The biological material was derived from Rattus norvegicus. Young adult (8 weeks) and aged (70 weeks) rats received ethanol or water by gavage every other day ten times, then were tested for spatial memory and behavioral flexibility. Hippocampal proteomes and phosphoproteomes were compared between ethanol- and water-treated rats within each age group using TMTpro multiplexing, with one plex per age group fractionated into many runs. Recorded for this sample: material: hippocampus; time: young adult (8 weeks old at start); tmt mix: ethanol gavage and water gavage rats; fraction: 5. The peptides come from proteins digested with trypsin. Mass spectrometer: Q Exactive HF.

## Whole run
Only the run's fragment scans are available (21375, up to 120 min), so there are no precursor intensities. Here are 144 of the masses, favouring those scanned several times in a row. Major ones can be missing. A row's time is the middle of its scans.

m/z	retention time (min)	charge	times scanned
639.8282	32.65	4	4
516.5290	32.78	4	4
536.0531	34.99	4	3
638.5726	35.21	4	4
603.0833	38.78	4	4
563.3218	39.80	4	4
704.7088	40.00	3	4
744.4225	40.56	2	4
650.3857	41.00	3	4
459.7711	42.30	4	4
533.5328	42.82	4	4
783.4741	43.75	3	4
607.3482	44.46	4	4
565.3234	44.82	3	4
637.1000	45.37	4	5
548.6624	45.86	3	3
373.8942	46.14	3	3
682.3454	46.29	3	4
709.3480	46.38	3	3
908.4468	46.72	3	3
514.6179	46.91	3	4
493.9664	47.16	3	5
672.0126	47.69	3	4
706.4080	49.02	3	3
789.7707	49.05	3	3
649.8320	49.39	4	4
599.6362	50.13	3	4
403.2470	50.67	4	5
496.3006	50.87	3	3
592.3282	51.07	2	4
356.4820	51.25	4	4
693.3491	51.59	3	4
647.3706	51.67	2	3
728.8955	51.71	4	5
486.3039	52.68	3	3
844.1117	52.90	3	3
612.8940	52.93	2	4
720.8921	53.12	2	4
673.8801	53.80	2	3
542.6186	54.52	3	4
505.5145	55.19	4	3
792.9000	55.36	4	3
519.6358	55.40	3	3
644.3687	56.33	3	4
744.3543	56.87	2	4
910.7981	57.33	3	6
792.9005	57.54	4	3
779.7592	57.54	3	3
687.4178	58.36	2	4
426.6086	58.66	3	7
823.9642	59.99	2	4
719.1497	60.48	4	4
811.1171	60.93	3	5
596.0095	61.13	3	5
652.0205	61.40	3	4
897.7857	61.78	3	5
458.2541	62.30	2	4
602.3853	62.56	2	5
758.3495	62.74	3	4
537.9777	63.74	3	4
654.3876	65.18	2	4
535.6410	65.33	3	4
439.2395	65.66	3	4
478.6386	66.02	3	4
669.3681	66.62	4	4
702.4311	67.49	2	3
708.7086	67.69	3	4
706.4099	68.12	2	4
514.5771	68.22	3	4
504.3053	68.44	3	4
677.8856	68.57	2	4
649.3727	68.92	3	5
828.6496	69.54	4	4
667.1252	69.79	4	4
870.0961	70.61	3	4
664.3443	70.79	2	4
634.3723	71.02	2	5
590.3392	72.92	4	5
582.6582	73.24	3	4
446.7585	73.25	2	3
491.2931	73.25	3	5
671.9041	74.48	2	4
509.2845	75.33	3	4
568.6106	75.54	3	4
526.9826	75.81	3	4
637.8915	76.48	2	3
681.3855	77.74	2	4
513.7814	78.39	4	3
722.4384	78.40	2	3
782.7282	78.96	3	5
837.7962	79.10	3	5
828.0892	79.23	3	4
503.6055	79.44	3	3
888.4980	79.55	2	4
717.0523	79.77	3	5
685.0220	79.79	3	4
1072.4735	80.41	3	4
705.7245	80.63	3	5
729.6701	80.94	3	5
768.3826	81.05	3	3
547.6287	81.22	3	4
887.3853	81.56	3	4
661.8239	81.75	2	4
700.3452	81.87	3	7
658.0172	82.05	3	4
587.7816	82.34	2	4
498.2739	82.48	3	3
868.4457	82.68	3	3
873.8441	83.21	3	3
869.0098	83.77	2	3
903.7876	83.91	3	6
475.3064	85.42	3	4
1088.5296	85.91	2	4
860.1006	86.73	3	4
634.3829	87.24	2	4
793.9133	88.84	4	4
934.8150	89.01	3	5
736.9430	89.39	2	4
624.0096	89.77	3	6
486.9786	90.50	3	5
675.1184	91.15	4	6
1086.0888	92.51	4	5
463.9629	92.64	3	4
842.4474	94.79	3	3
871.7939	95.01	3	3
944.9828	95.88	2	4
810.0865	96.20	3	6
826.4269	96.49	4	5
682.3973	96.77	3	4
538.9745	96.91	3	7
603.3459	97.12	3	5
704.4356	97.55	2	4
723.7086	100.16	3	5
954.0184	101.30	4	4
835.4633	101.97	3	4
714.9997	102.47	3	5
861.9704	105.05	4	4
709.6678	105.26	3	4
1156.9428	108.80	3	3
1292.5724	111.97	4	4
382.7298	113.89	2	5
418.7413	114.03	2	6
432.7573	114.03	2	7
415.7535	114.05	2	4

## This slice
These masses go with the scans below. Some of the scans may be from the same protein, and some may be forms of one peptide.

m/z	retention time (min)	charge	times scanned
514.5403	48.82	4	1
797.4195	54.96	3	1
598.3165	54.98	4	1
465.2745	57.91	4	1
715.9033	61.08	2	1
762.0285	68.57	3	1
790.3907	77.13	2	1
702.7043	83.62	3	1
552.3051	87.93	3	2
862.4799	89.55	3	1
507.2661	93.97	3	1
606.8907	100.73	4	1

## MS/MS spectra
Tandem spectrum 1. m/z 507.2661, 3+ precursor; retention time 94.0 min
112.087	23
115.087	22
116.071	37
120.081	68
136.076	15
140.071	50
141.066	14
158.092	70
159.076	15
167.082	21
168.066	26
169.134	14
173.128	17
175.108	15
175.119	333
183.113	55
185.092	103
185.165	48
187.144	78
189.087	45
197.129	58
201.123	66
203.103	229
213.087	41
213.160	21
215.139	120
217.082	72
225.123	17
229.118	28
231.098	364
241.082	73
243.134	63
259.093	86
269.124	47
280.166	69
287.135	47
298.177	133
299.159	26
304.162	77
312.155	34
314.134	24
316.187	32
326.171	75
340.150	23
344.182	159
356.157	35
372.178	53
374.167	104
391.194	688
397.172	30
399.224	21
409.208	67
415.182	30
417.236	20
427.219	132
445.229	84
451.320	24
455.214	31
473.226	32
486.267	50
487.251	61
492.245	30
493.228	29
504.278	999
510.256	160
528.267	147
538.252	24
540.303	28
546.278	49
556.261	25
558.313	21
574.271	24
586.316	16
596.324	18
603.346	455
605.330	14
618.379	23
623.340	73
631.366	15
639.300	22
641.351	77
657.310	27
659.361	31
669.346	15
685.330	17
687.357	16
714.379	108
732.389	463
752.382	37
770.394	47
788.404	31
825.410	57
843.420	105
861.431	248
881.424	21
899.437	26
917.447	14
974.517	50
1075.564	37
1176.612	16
Peak identities:
175.119	y1 +R
304.162	y2 +E
391.194	y3 +S
504.278	y4 +L
603.346	y5 +V
732.389	y6 +E
861.431	y7 +E
974.517	y8 +L
1075.564	y9 +T
1176.612	y10 +T
231.098	b2 +TE
344.182	b3 +L
445.229	b4 +T
546.278	b5 +T
659.361	b6 +L
788.404	b7 +E
917.447	b8 +E
158.092	y1-NH3
287.135	y2-NH3
374.167	y3-NH3
486.267	y4-H2O
487.251	y4-NH3
586.316	y5-NH3
714.379	y6-H2O
843.420	y7-H2O
213.087	b2-H2O
326.171	b3-H2O
427.219	b4-H2O
528.267	b5-H2O
641.351	b6-H2O
770.394	b7-H2O
899.437	b8-H2O
203.103	a2
316.187	a3
417.236	a4
631.366	a6
173.128	internal-LS-CO
183.113	internal-LS-H2O
185.165	internal-VL-CO
187.144	internal-LT-CO
189.087	internal-SE-CO
197.129	internal-LT-H2O
201.123	internal-LS
213.160	internal-VL
215.139	internal-LT
217.082	internal-SE
225.123	internal-EL-H2O
229.118	internal-EV
241.082	internal-EE-H2O
243.134	internal-EL
259.093	internal-EE
372.178	internal-LEE
473.226	internal-TLEE
112.087	R-NH3 immonium
What it could be:
- TELTTLEEVLSER 99%
Protein: Protein tweety homolog 1 (Ttyh1, P0C5X8)

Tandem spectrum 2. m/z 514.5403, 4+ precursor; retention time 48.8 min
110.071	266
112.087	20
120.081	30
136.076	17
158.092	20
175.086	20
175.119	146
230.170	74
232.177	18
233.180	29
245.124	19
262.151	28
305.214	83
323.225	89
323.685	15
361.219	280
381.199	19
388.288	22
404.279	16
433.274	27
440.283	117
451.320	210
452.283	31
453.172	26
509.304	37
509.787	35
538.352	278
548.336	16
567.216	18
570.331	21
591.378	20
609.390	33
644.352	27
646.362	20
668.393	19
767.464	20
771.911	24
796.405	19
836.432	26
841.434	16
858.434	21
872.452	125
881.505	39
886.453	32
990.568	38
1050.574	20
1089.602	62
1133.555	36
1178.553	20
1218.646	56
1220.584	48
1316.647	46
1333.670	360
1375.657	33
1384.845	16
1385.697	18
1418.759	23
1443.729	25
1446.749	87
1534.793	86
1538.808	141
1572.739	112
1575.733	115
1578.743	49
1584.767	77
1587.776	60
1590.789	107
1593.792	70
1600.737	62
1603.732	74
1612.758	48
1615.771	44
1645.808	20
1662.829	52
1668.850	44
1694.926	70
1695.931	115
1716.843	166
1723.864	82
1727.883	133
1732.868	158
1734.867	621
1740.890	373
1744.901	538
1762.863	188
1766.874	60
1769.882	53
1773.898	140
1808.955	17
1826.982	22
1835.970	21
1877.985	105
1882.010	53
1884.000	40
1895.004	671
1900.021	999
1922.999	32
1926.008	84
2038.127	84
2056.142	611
Peak identities:
451.320	y1 +K(tmtpro)
538.352	y2 +S
609.390	y3 +A
668.393	b3 +(tmtpro)-LSY
767.464	b4 +V
881.505	b5 +N
509.787	b6(2+) +H
1089.602	b7 +A
1218.646	b8 +E
1333.670	b9 +D
1446.749	b10 +L
591.378	y3-H2O
1316.647	b9-NH3
1418.759	a10
110.071	H immonium
136.076	Y immonium
305.214	cleaved tag
What it could be:
- (tmtpro)-LSYVNHAEDLASK(tmtpro) 99%
Protein: Cyclin-dependent kinase 14 (Cdk14, A0A8I6A7V5)

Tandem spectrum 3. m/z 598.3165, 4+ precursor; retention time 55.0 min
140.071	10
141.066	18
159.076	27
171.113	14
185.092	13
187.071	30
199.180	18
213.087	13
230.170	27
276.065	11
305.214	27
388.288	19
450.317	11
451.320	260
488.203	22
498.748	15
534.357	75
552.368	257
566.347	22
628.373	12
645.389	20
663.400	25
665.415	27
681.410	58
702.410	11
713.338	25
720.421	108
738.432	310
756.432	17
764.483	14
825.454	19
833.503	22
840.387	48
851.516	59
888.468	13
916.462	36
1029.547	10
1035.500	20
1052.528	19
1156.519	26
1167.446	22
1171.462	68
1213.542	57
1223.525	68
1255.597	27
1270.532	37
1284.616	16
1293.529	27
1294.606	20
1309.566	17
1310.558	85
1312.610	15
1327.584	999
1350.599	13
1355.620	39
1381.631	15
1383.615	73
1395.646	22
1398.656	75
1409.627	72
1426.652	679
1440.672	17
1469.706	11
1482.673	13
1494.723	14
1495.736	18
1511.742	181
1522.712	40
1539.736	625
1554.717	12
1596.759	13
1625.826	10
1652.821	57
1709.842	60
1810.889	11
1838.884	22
Peak identities:
451.320	y1 +K(tmtpro)
552.368	y2 +T
681.410	y3 +E
738.432	y4 +G
851.516	y5 +I
1052.528	b6
1327.584	b8 +C(cam)D
1426.652	b9 +V
1539.736	b10 +L
1652.821	b11 +I
1709.842	b12 +G
1838.884	b13 +E
534.357	y2-H2O
663.400	y3-H2O
720.421	y4-H2O
833.503	y5-H2O
1035.500	b6-NH3
1309.566	b8-H2O
1310.558	b8-NH3
1409.627	b9-NH3
1522.712	b10-NH3
1398.656	a9
1511.742	a10
1810.889	a13
159.076	internal-GE-CO
171.113	internal-IG
187.071	internal-GE
276.065	internal-C(cam)D
305.214	cleaved tag
What it could be:
- (tmtpro)-NGC(cam)RPYC(cam)DVLIGETK(tmtpro) 99%
Protein: Auxilin (Dnajc6, A0A8I6AMT9)
Probable co-eluting peptide: (tmtpro)-HSVQC(cam)LVVDK(tmtpro)/3 at m/z 598.35, with y2 566.347, b3 628.373, y3 665.415, b4 756.432, y4 764.483, b5 916.462, b6 1029.547

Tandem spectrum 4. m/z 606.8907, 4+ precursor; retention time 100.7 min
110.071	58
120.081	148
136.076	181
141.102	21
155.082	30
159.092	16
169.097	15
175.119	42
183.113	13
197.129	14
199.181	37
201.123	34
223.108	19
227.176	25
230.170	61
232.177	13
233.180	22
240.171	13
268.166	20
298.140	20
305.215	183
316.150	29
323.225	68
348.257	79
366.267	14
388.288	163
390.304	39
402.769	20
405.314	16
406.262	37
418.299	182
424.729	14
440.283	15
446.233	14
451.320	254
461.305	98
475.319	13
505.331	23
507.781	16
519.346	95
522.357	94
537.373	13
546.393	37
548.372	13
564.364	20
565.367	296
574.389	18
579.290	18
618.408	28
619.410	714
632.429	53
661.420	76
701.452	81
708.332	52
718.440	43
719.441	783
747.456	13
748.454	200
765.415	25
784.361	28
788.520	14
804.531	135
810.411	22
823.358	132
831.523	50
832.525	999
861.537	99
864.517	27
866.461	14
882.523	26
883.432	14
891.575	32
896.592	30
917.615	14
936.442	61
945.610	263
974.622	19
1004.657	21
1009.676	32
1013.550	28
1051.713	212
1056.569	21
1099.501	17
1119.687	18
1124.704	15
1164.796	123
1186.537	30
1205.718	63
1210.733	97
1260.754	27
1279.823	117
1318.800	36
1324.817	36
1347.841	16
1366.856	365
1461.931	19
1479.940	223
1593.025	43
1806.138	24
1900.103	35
Peak identities:
451.320	y1 +K(tmtpro)
522.357	y2 +A
619.410	y3 +P
1051.713	y4 +K(tmtpro)
1164.796	y5 +I
1279.823	y6 +D
1366.856	y7 +S
1479.940	y8 +L
1593.025	y9 +I
418.299	b1 +(tmtpro)-I
565.367	b2 +F
719.441	b4 +PG
832.525	b5 +L
945.610	b6 +I
1260.754	b9 +LSD
1806.138	b11 +IK(tmtpro)
505.331	y2-NH3
574.389	y5-NH3(2+)
1461.931	y8-H2O
390.304	a1
537.373	a2
804.531	a5
917.615	a6
141.102	internal-PA-CO
155.082	internal-PG
169.097	internal-PA
183.113	internal-LS-H2O
199.181	internal-LI-CO
201.123	internal-LS
227.176	internal-LI
268.166	internal-PGL
298.140	internal-LSD-H2O
316.150	internal-LSD
546.393	internal-IK(tmtpro)
661.420	internal-DIK(tmtpro)
748.454	internal-SDIK(tmtpro)
120.081	F immonium
305.215	cleaved tag
What it could be:
- (tmtpro)-IFPGLILSDIK(tmtpro)PAK(tmtpro) 99%
Protein: Adenylate cyclase type 1 (Adcy1, A0ABK0LB28)

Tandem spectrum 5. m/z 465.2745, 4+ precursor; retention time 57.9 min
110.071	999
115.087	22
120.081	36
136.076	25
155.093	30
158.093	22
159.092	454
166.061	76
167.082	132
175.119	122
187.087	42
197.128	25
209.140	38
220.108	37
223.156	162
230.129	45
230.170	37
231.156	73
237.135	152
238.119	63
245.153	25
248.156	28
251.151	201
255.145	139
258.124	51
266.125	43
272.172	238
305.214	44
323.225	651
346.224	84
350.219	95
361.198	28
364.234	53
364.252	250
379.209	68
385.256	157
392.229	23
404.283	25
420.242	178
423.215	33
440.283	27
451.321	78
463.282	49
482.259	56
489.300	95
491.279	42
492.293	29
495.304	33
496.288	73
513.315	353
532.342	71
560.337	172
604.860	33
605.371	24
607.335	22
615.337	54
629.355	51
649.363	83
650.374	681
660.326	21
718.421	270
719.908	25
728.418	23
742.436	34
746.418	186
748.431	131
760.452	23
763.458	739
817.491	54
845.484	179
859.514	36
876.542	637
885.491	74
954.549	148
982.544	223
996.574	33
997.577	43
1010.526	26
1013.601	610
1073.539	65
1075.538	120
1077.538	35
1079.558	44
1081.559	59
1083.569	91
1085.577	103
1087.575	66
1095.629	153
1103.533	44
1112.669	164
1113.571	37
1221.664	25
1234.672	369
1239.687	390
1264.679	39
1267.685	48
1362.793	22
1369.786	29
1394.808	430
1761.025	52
Peak identities:
175.119	y1 +R
272.172	y2 +P
385.256	y3 +L
513.315	y4 +Q
650.374	y5 +H
763.458	y6 +L
876.542	y7 +L
1013.601	y8 +H
1112.669	y9 +V
1369.786	y11 +AW
489.300	b2 +(tmtpro)-PS
560.337	b3 +A
746.418	b4 +W
845.484	b5 +V
982.544	b6 +H
1095.629	b7 +L
604.860	b8(2+) +L
158.093	y1-NH3
255.145	y2-NH3
495.304	y4-H2O
496.288	y4-NH3
859.514	y7-NH3
996.574	y8-NH3
719.908	y12-H2O(2+)
532.342	a3
718.421	a4
817.491	a5
954.549	a6
209.140	internal-VH-CO
223.156	internal-HL-CO
230.129	internal-AW-CO
237.135	internal-VH
251.151	internal-HL
258.124	internal-AW
266.125	internal-HQ
350.219	internal-VHL
364.234	internal-HLL
379.209	internal-LHQ
423.215	internal-WVH
492.293	internal-LLHQ
110.071	H immonium
159.092	W immonium
305.214	cleaved tag
What it could be:
- (tmtpro)-PSAWVHLLHQLPR 99%
Protein: Protein tweety homolog 1 (Ttyh1, P0C5X8)

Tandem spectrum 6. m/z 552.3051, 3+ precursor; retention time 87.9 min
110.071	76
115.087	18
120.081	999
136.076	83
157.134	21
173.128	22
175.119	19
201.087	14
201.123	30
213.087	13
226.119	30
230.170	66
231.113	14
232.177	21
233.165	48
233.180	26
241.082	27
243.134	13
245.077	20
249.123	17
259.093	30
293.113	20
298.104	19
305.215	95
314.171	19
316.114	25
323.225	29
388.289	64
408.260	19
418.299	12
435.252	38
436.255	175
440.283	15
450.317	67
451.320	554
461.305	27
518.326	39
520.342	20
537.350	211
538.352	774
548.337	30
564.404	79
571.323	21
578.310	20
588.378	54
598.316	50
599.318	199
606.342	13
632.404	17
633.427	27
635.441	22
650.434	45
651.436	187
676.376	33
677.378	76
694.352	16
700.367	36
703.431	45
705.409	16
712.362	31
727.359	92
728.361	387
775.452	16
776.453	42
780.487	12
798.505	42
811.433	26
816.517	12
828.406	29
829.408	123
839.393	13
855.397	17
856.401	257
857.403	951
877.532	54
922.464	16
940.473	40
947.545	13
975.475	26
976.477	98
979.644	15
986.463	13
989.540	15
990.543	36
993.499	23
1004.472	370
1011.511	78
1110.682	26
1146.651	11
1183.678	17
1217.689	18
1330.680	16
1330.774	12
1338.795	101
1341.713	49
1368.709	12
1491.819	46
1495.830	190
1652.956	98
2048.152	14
Peak identities:
451.320	y1 +K(tmtpro)
538.352	y2 +S
651.436	y3 +L
798.505	y4 +F
436.255	b1 +(tmtpro)-M
599.318	b2 +Y
728.361	b3 +E
857.403	b4 +E
1004.472	b5 +F
520.342	y2-H2O
633.427	y3-H2O
780.487	y4-H2O
839.393	b4-H2O
986.463	b5-H2O
408.260	a1
571.323	a2
700.367	a3
829.408	a4
976.477	a5
173.128	internal-LS-CO
201.123	internal-LS
241.082	internal-EE-H2O
259.093	internal-EE
293.113	internal-YE
120.081	F immonium
136.076	Y immonium
305.215	cleaved tag
What it could be:
- (tmtpro)-MYEEFLSK(tmtpro) 99%
Protein: cAMP-dependent protein kinase type I-alpha regulatory subunit (Prkar1a, P09456) (or a close relative)

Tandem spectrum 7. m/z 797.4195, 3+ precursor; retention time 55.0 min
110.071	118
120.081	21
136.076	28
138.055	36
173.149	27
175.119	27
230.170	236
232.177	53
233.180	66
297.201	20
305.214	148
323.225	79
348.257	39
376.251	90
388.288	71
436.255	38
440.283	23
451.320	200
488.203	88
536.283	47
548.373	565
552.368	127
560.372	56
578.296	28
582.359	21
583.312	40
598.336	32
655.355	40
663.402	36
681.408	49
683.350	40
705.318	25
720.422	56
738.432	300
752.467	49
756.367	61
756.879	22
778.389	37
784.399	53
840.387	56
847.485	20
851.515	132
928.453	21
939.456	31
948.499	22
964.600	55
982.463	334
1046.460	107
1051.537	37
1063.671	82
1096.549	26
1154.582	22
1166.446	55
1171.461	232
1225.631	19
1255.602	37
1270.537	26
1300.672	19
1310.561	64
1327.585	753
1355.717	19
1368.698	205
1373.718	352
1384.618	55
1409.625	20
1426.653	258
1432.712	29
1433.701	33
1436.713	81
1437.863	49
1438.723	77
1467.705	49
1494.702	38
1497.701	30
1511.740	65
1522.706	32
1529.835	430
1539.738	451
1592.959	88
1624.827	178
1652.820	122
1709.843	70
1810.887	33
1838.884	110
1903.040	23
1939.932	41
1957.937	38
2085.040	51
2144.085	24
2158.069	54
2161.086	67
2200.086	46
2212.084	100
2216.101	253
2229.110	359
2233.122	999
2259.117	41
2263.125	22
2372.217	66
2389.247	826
The same neutral mass as scan 3, in a different charge state and at about the same time. The peaks in common include scan 3's b11, b12, b13, y1, y2, y3, y4 and y5.
Peak identities:
451.320	y1 +K(tmtpro)
552.368	y2 +T
681.408	y3 +E
738.432	y4 +G
851.515	y5 +I
964.600	y6 +L
1063.671	y7 +V
1327.585	b8
1426.653	b9 +V
1539.738	b10 +L
1652.820	b11 +I
1709.843	b12 +G
1838.884	b13 +E
1939.932	b14 +T
663.402	y3-H2O
720.422	y4-H2O
1310.561	b8-NH3
1409.625	b9-NH3
705.318	b9-NH3(2+)
1522.706	b10-NH3
1511.740	a10
1624.827	a11
1810.887	a13
136.076	Y immonium
305.214	cleaved tag
What it could be:
- (tmtpro)-NGC(cam)RPYC(cam)DVLIGETK(tmtpro) 99%
Protein: Auxilin (Dnajc6, A0A8I6AMT9)

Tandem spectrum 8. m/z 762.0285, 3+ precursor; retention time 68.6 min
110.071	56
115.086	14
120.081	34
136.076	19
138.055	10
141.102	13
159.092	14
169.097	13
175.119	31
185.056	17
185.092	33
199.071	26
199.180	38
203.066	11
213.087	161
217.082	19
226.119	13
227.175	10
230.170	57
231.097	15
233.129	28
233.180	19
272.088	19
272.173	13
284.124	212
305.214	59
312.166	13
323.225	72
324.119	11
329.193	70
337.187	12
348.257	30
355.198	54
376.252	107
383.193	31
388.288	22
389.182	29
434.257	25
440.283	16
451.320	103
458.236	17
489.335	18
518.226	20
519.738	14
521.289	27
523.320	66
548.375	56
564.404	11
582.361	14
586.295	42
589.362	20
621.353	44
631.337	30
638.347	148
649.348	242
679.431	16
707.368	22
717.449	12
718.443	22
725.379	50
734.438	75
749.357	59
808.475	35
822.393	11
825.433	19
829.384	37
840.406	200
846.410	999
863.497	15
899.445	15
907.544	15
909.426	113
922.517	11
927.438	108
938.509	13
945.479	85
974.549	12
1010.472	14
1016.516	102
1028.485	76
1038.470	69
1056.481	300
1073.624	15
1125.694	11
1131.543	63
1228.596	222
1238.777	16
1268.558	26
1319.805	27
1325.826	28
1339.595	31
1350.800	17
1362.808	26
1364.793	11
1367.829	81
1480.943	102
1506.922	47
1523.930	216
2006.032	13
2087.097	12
Peak identities:
175.119	y1 +R
272.173	y2 +P
329.193	y3 +G
458.236	y4 +E
586.295	y5 +Q
749.357	y6 +Y
846.410	y7 +P
945.479	y8 +V
1016.516	y9 +A
1131.543	y10 +D
1228.596	y11 +P
376.252	b1 +(tmtpro)-A
523.320	b2 +F
638.347	b3 +D
725.379	b4 +S
840.406	b5 +D
927.438	b6 +S
1056.481	b7 +E
1268.558	b9 +PD
1339.595	b10 +A
312.166	y3-NH3
829.384	y7-NH3
707.368	b4-H2O
822.393	b5-H2O
909.426	b6-H2O
1038.470	b7-H2O
348.257	a1
899.445	a6
1028.485	a7
185.056	internal-DS-H2O
185.092	internal-PD-CO
199.071	internal-SE-H2O
203.066	internal-DS
213.087	internal-PD
217.082	internal-SE
284.124	internal-PDA
383.193	internal-PDAV
389.182	internal-PYQ
518.226	internal-PYQE
120.081	F immonium
136.076	Y immonium
305.214	cleaved tag
What it could be:
- (tmtpro)-AFDSDSEPDAVPYQEGPR 99%
Protein: Caspase-9 (Casp9, A0A9K3Y7W8)

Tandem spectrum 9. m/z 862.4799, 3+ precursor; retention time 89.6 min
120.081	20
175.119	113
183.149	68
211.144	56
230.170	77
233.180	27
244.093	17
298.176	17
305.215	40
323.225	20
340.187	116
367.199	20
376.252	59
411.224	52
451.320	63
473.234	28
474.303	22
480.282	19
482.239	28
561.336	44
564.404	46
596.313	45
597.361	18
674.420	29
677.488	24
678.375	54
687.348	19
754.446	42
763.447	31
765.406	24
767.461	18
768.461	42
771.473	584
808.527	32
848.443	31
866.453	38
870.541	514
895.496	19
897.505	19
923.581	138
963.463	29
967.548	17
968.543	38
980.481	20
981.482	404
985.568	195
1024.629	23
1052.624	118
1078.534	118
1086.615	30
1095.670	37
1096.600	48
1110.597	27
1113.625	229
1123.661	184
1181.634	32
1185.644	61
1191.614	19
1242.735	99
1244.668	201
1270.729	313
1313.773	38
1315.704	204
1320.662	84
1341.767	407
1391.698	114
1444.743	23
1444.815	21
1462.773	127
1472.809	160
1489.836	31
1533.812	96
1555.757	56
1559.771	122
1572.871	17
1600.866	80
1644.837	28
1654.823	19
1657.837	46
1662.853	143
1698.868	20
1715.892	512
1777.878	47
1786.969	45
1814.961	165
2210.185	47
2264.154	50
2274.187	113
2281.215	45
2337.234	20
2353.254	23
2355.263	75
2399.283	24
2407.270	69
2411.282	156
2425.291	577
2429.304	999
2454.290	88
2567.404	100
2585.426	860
Peak identities:
175.119	y1 +R
474.303	y4 +SIV
561.336	y5 +S
674.420	y6 +L
771.473	y7 +P
870.541	y8 +V
985.568	y9 +D
1113.625	y10 +Q
1244.668	y11 +M
1315.704	y12 +A
1462.773	y13 +F
1533.812	y14 +A
1662.853	y15 +E
1777.878	y16 +D
2210.185	y17 +K(tmtpro)
376.252	b1 +(tmtpro)-A
923.581	b3 +K(tmtpro)D
1052.624	b4 +E
1123.661	b5 +A
1270.729	b6 +F
1341.767	b7 +A
1472.809	b8 +M
1600.866	b9 +Q
1715.892	b10 +D
1814.961	b11 +V
754.446	y7-NH3
968.543	y9-NH3
1096.600	y10-NH3
1644.837	y15-H2O
1698.868	b10-NH3
1024.629	a4
1095.670	a5
1242.735	a6
1313.773	a7
1444.815	a8
1572.871	a9
1786.969	a11
2585.426	precursor
183.149	internal-PL-CO
211.144	internal-PL
244.093	internal-QD
298.176	internal-PLS
597.361	internal-PLSSIV
120.081	F immonium
305.215	cleaved tag
What it could be:
- (tmtpro)-AK(tmtpro)DEAFAMQDVPLSSIVR 99%
Protein: Large ribosomal subunit protein uL11m (Mrpl11, Q5XIE3)

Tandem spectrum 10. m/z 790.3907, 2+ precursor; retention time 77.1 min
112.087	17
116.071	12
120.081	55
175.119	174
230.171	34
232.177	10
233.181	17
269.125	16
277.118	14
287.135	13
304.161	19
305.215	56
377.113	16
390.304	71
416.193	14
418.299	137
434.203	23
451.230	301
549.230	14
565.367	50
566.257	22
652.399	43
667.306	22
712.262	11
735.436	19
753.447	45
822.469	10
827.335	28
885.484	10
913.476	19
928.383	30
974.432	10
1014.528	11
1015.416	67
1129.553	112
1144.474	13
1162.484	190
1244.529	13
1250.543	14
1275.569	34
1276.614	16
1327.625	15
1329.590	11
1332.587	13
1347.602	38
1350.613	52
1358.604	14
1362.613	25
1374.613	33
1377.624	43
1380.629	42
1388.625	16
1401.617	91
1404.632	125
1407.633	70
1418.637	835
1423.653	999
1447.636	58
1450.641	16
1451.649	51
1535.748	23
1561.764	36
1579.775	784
Peak identities:
175.119	y1 +R
304.161	y2 +E
451.230	y3 +F
566.257	y4 +D
667.306	y5 +T
827.335	y6 +C(cam)
928.383	y7 +T
1015.416	y8 +S
1162.484	y9 +F
418.299	b1 +(tmtpro)-I
565.367	b2 +F
652.399	b3 +S
753.447	b4 +T
913.476	b5 +C(cam)
1014.528	b6 +T
1129.553	b7 +D
1276.614	b8 +F
287.135	y2-NH3
434.203	y3-NH3
549.230	y4-NH3
1144.474	y9-H2O
735.436	b4-H2O
390.304	a1
885.484	a5
1579.775	precursor
377.113	internal-C(cam)TD
112.087	R-NH3 immonium
120.081	F immonium
305.215	cleaved tag
What it could be:
- (tmtpro)-IFSTC(cam)TDFER 99%
Protein: Auxilin (Dnajc6, A0A8I6AMT9)

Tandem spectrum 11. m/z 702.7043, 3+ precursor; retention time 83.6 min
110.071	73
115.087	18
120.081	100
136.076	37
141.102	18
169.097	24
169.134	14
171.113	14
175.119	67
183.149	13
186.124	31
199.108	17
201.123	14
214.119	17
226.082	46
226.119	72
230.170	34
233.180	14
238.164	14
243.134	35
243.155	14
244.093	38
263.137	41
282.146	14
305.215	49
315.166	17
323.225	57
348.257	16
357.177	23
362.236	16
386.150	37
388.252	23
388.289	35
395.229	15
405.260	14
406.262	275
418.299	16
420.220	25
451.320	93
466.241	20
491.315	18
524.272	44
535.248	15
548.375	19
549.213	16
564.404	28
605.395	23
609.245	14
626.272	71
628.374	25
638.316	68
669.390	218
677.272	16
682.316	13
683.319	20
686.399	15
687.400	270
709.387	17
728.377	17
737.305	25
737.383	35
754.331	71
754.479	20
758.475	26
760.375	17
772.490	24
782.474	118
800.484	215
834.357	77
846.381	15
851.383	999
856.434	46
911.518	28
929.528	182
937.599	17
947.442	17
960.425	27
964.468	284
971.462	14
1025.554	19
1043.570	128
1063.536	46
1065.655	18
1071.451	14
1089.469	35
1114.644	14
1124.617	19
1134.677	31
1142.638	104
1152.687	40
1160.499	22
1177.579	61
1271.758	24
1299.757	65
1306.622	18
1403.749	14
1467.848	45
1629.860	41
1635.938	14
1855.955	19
Peak identities:
175.119	y1 +R
466.241	y3 +YQ
626.272	y4 +C(cam)
754.331	y5 +Q
851.383	y6 +P
964.468	y7 +L
1063.536	y8 +V
1177.579	y9 +N
1306.622	y10 +E
406.262	b1 +(tmtpro)-T
687.400	b4 +PPS
800.484	b5 +L
929.528	b6 +E
1043.570	b7 +N
1142.638	b8 +V
609.245	y4-NH3
737.305	y5-NH3
834.357	y6-NH3
947.442	y7-NH3
669.390	b4-H2O
782.474	b5-H2O
911.518	b6-H2O
1025.554	b7-H2O
772.490	a5
1114.644	a8
186.124	internal-NV-CO
201.123	internal-SL
214.119	internal-NV
226.082	internal-EN-H2O
226.119	internal-PQ
243.134	internal-LE
244.093	internal-EN
282.146	internal-PPS
357.177	internal-LEN
386.150	internal-PQC(cam)
395.229	internal-PPSL
524.272	internal-PPSLE
549.213	internal-PQC(cam)Y
638.316	internal-PPSLEN
677.272	internal-PQC(cam)YQ
136.076	Y immonium
305.215	cleaved tag
What it could be:
- (tmtpro)-TPPSLENVLPQC(cam)YQR 99%
Protein: Zinc transporter 7 (Slc30a7, Q5BJM8)

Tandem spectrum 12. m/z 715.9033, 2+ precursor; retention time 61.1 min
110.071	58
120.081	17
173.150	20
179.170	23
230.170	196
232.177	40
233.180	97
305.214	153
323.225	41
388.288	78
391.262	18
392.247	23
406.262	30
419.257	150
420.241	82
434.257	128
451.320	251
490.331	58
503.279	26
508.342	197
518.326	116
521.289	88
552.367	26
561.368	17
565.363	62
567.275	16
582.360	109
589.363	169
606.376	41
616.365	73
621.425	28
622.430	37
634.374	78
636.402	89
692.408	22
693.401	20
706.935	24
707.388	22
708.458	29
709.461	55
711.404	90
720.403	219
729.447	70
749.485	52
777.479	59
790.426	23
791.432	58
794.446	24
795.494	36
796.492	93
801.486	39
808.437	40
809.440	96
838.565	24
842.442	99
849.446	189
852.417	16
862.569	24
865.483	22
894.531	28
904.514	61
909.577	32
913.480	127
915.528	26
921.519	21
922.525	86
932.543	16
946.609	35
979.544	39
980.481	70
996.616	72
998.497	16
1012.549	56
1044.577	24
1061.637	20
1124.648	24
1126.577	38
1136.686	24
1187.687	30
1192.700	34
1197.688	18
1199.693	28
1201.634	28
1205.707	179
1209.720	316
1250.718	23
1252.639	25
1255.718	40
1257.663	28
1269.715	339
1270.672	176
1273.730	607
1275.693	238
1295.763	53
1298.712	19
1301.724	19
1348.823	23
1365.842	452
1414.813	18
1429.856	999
Peak identities:
451.320	y1 +K(tmtpro)
582.360	y2 +M
711.404	y3 +E
842.442	y4 +M
913.480	y5 +A
1012.549	y6 +V
419.257	b1 +(tmtpro)-N
518.326	b2 +V
589.363	b3 +A
720.403	b4 +M
849.446	b5 +E
980.481	b6 +M
391.262	a1
490.331	a2
561.368	a3
692.408	a4
707.388	precursor-NH3(2+)
305.214	cleaved tag
What it could be:
- (tmtpro)-NVAMEMK(tmtpro) 99%
Protein: Adenylate cyclase type 1 (Adcy1, A0ABK0LB28)
Probable co-eluting peptide: (tmtpro)-ESLSSIGK(tmtpro)/2 at m/z 714.93, with y2 508.342, b2 521.289, y3 621.425, b3 634.374, y4 708.458, y5 795.494, b5 808.437, b6 921.519

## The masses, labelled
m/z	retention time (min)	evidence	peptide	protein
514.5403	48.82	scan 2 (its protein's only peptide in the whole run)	(tmtpro)-LSYVNHAEDLASK(tmtpro)	Cdk14 (rests on one peptide)
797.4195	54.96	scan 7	(tmtpro)-NGC(cam)RPYC(cam)DVLIGETK(tmtpro)	Dnajc6
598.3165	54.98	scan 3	(tmtpro)-NGC(cam)RPYC(cam)DVLIGETK(tmtpro)	Dnajc6
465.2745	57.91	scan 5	(tmtpro)-PSAWVHLLHQLPR	Ttyh1
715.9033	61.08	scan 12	(tmtpro)-NVAMEMK(tmtpro)	Adcy1
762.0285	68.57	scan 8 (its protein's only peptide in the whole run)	(tmtpro)-AFDSDSEPDAVPYQEGPR	Casp9 (rests on one peptide)
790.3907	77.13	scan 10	(tmtpro)-IFSTC(cam)TDFER	Dnajc6
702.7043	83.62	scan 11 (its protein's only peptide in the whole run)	(tmtpro)-TPPSLENVLPQC(cam)YQR	Slc30a7 (rests on one peptide)
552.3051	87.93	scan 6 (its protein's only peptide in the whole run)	(tmtpro)-MYEEFLSK(tmtpro)	Prkar1a (or a close relative) (rests on one peptide)
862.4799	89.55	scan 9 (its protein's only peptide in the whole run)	(tmtpro)-AK(tmtpro)DEAFAMQDVPLSSIVR	Mrpl11 (rests on one peptide)
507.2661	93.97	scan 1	TELTTLEEVLSER	Ttyh1
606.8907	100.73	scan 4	(tmtpro)-IFPGLILSDIK(tmtpro)PAK(tmtpro)	Adcy1

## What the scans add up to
- Scans 1 and 5: 2 peptides of Protein tweety homolog 1 (Ttyh1, P0C5X8). These scans cover residues 9-21 and 153-165 of its 450 residues.
- Scans 3, 7 and 10: 2 peptides of Auxilin (Dnajc6, A0A8I6AMT9). These scans cover residues 304-328 of its 968 residues.
- Scans 4 and 12: 2 peptides of Adenylate cyclase type 1 (Adcy1, A0ABK0LB28). These scans cover residues 273-279 and 483-496 of its 1119 residues.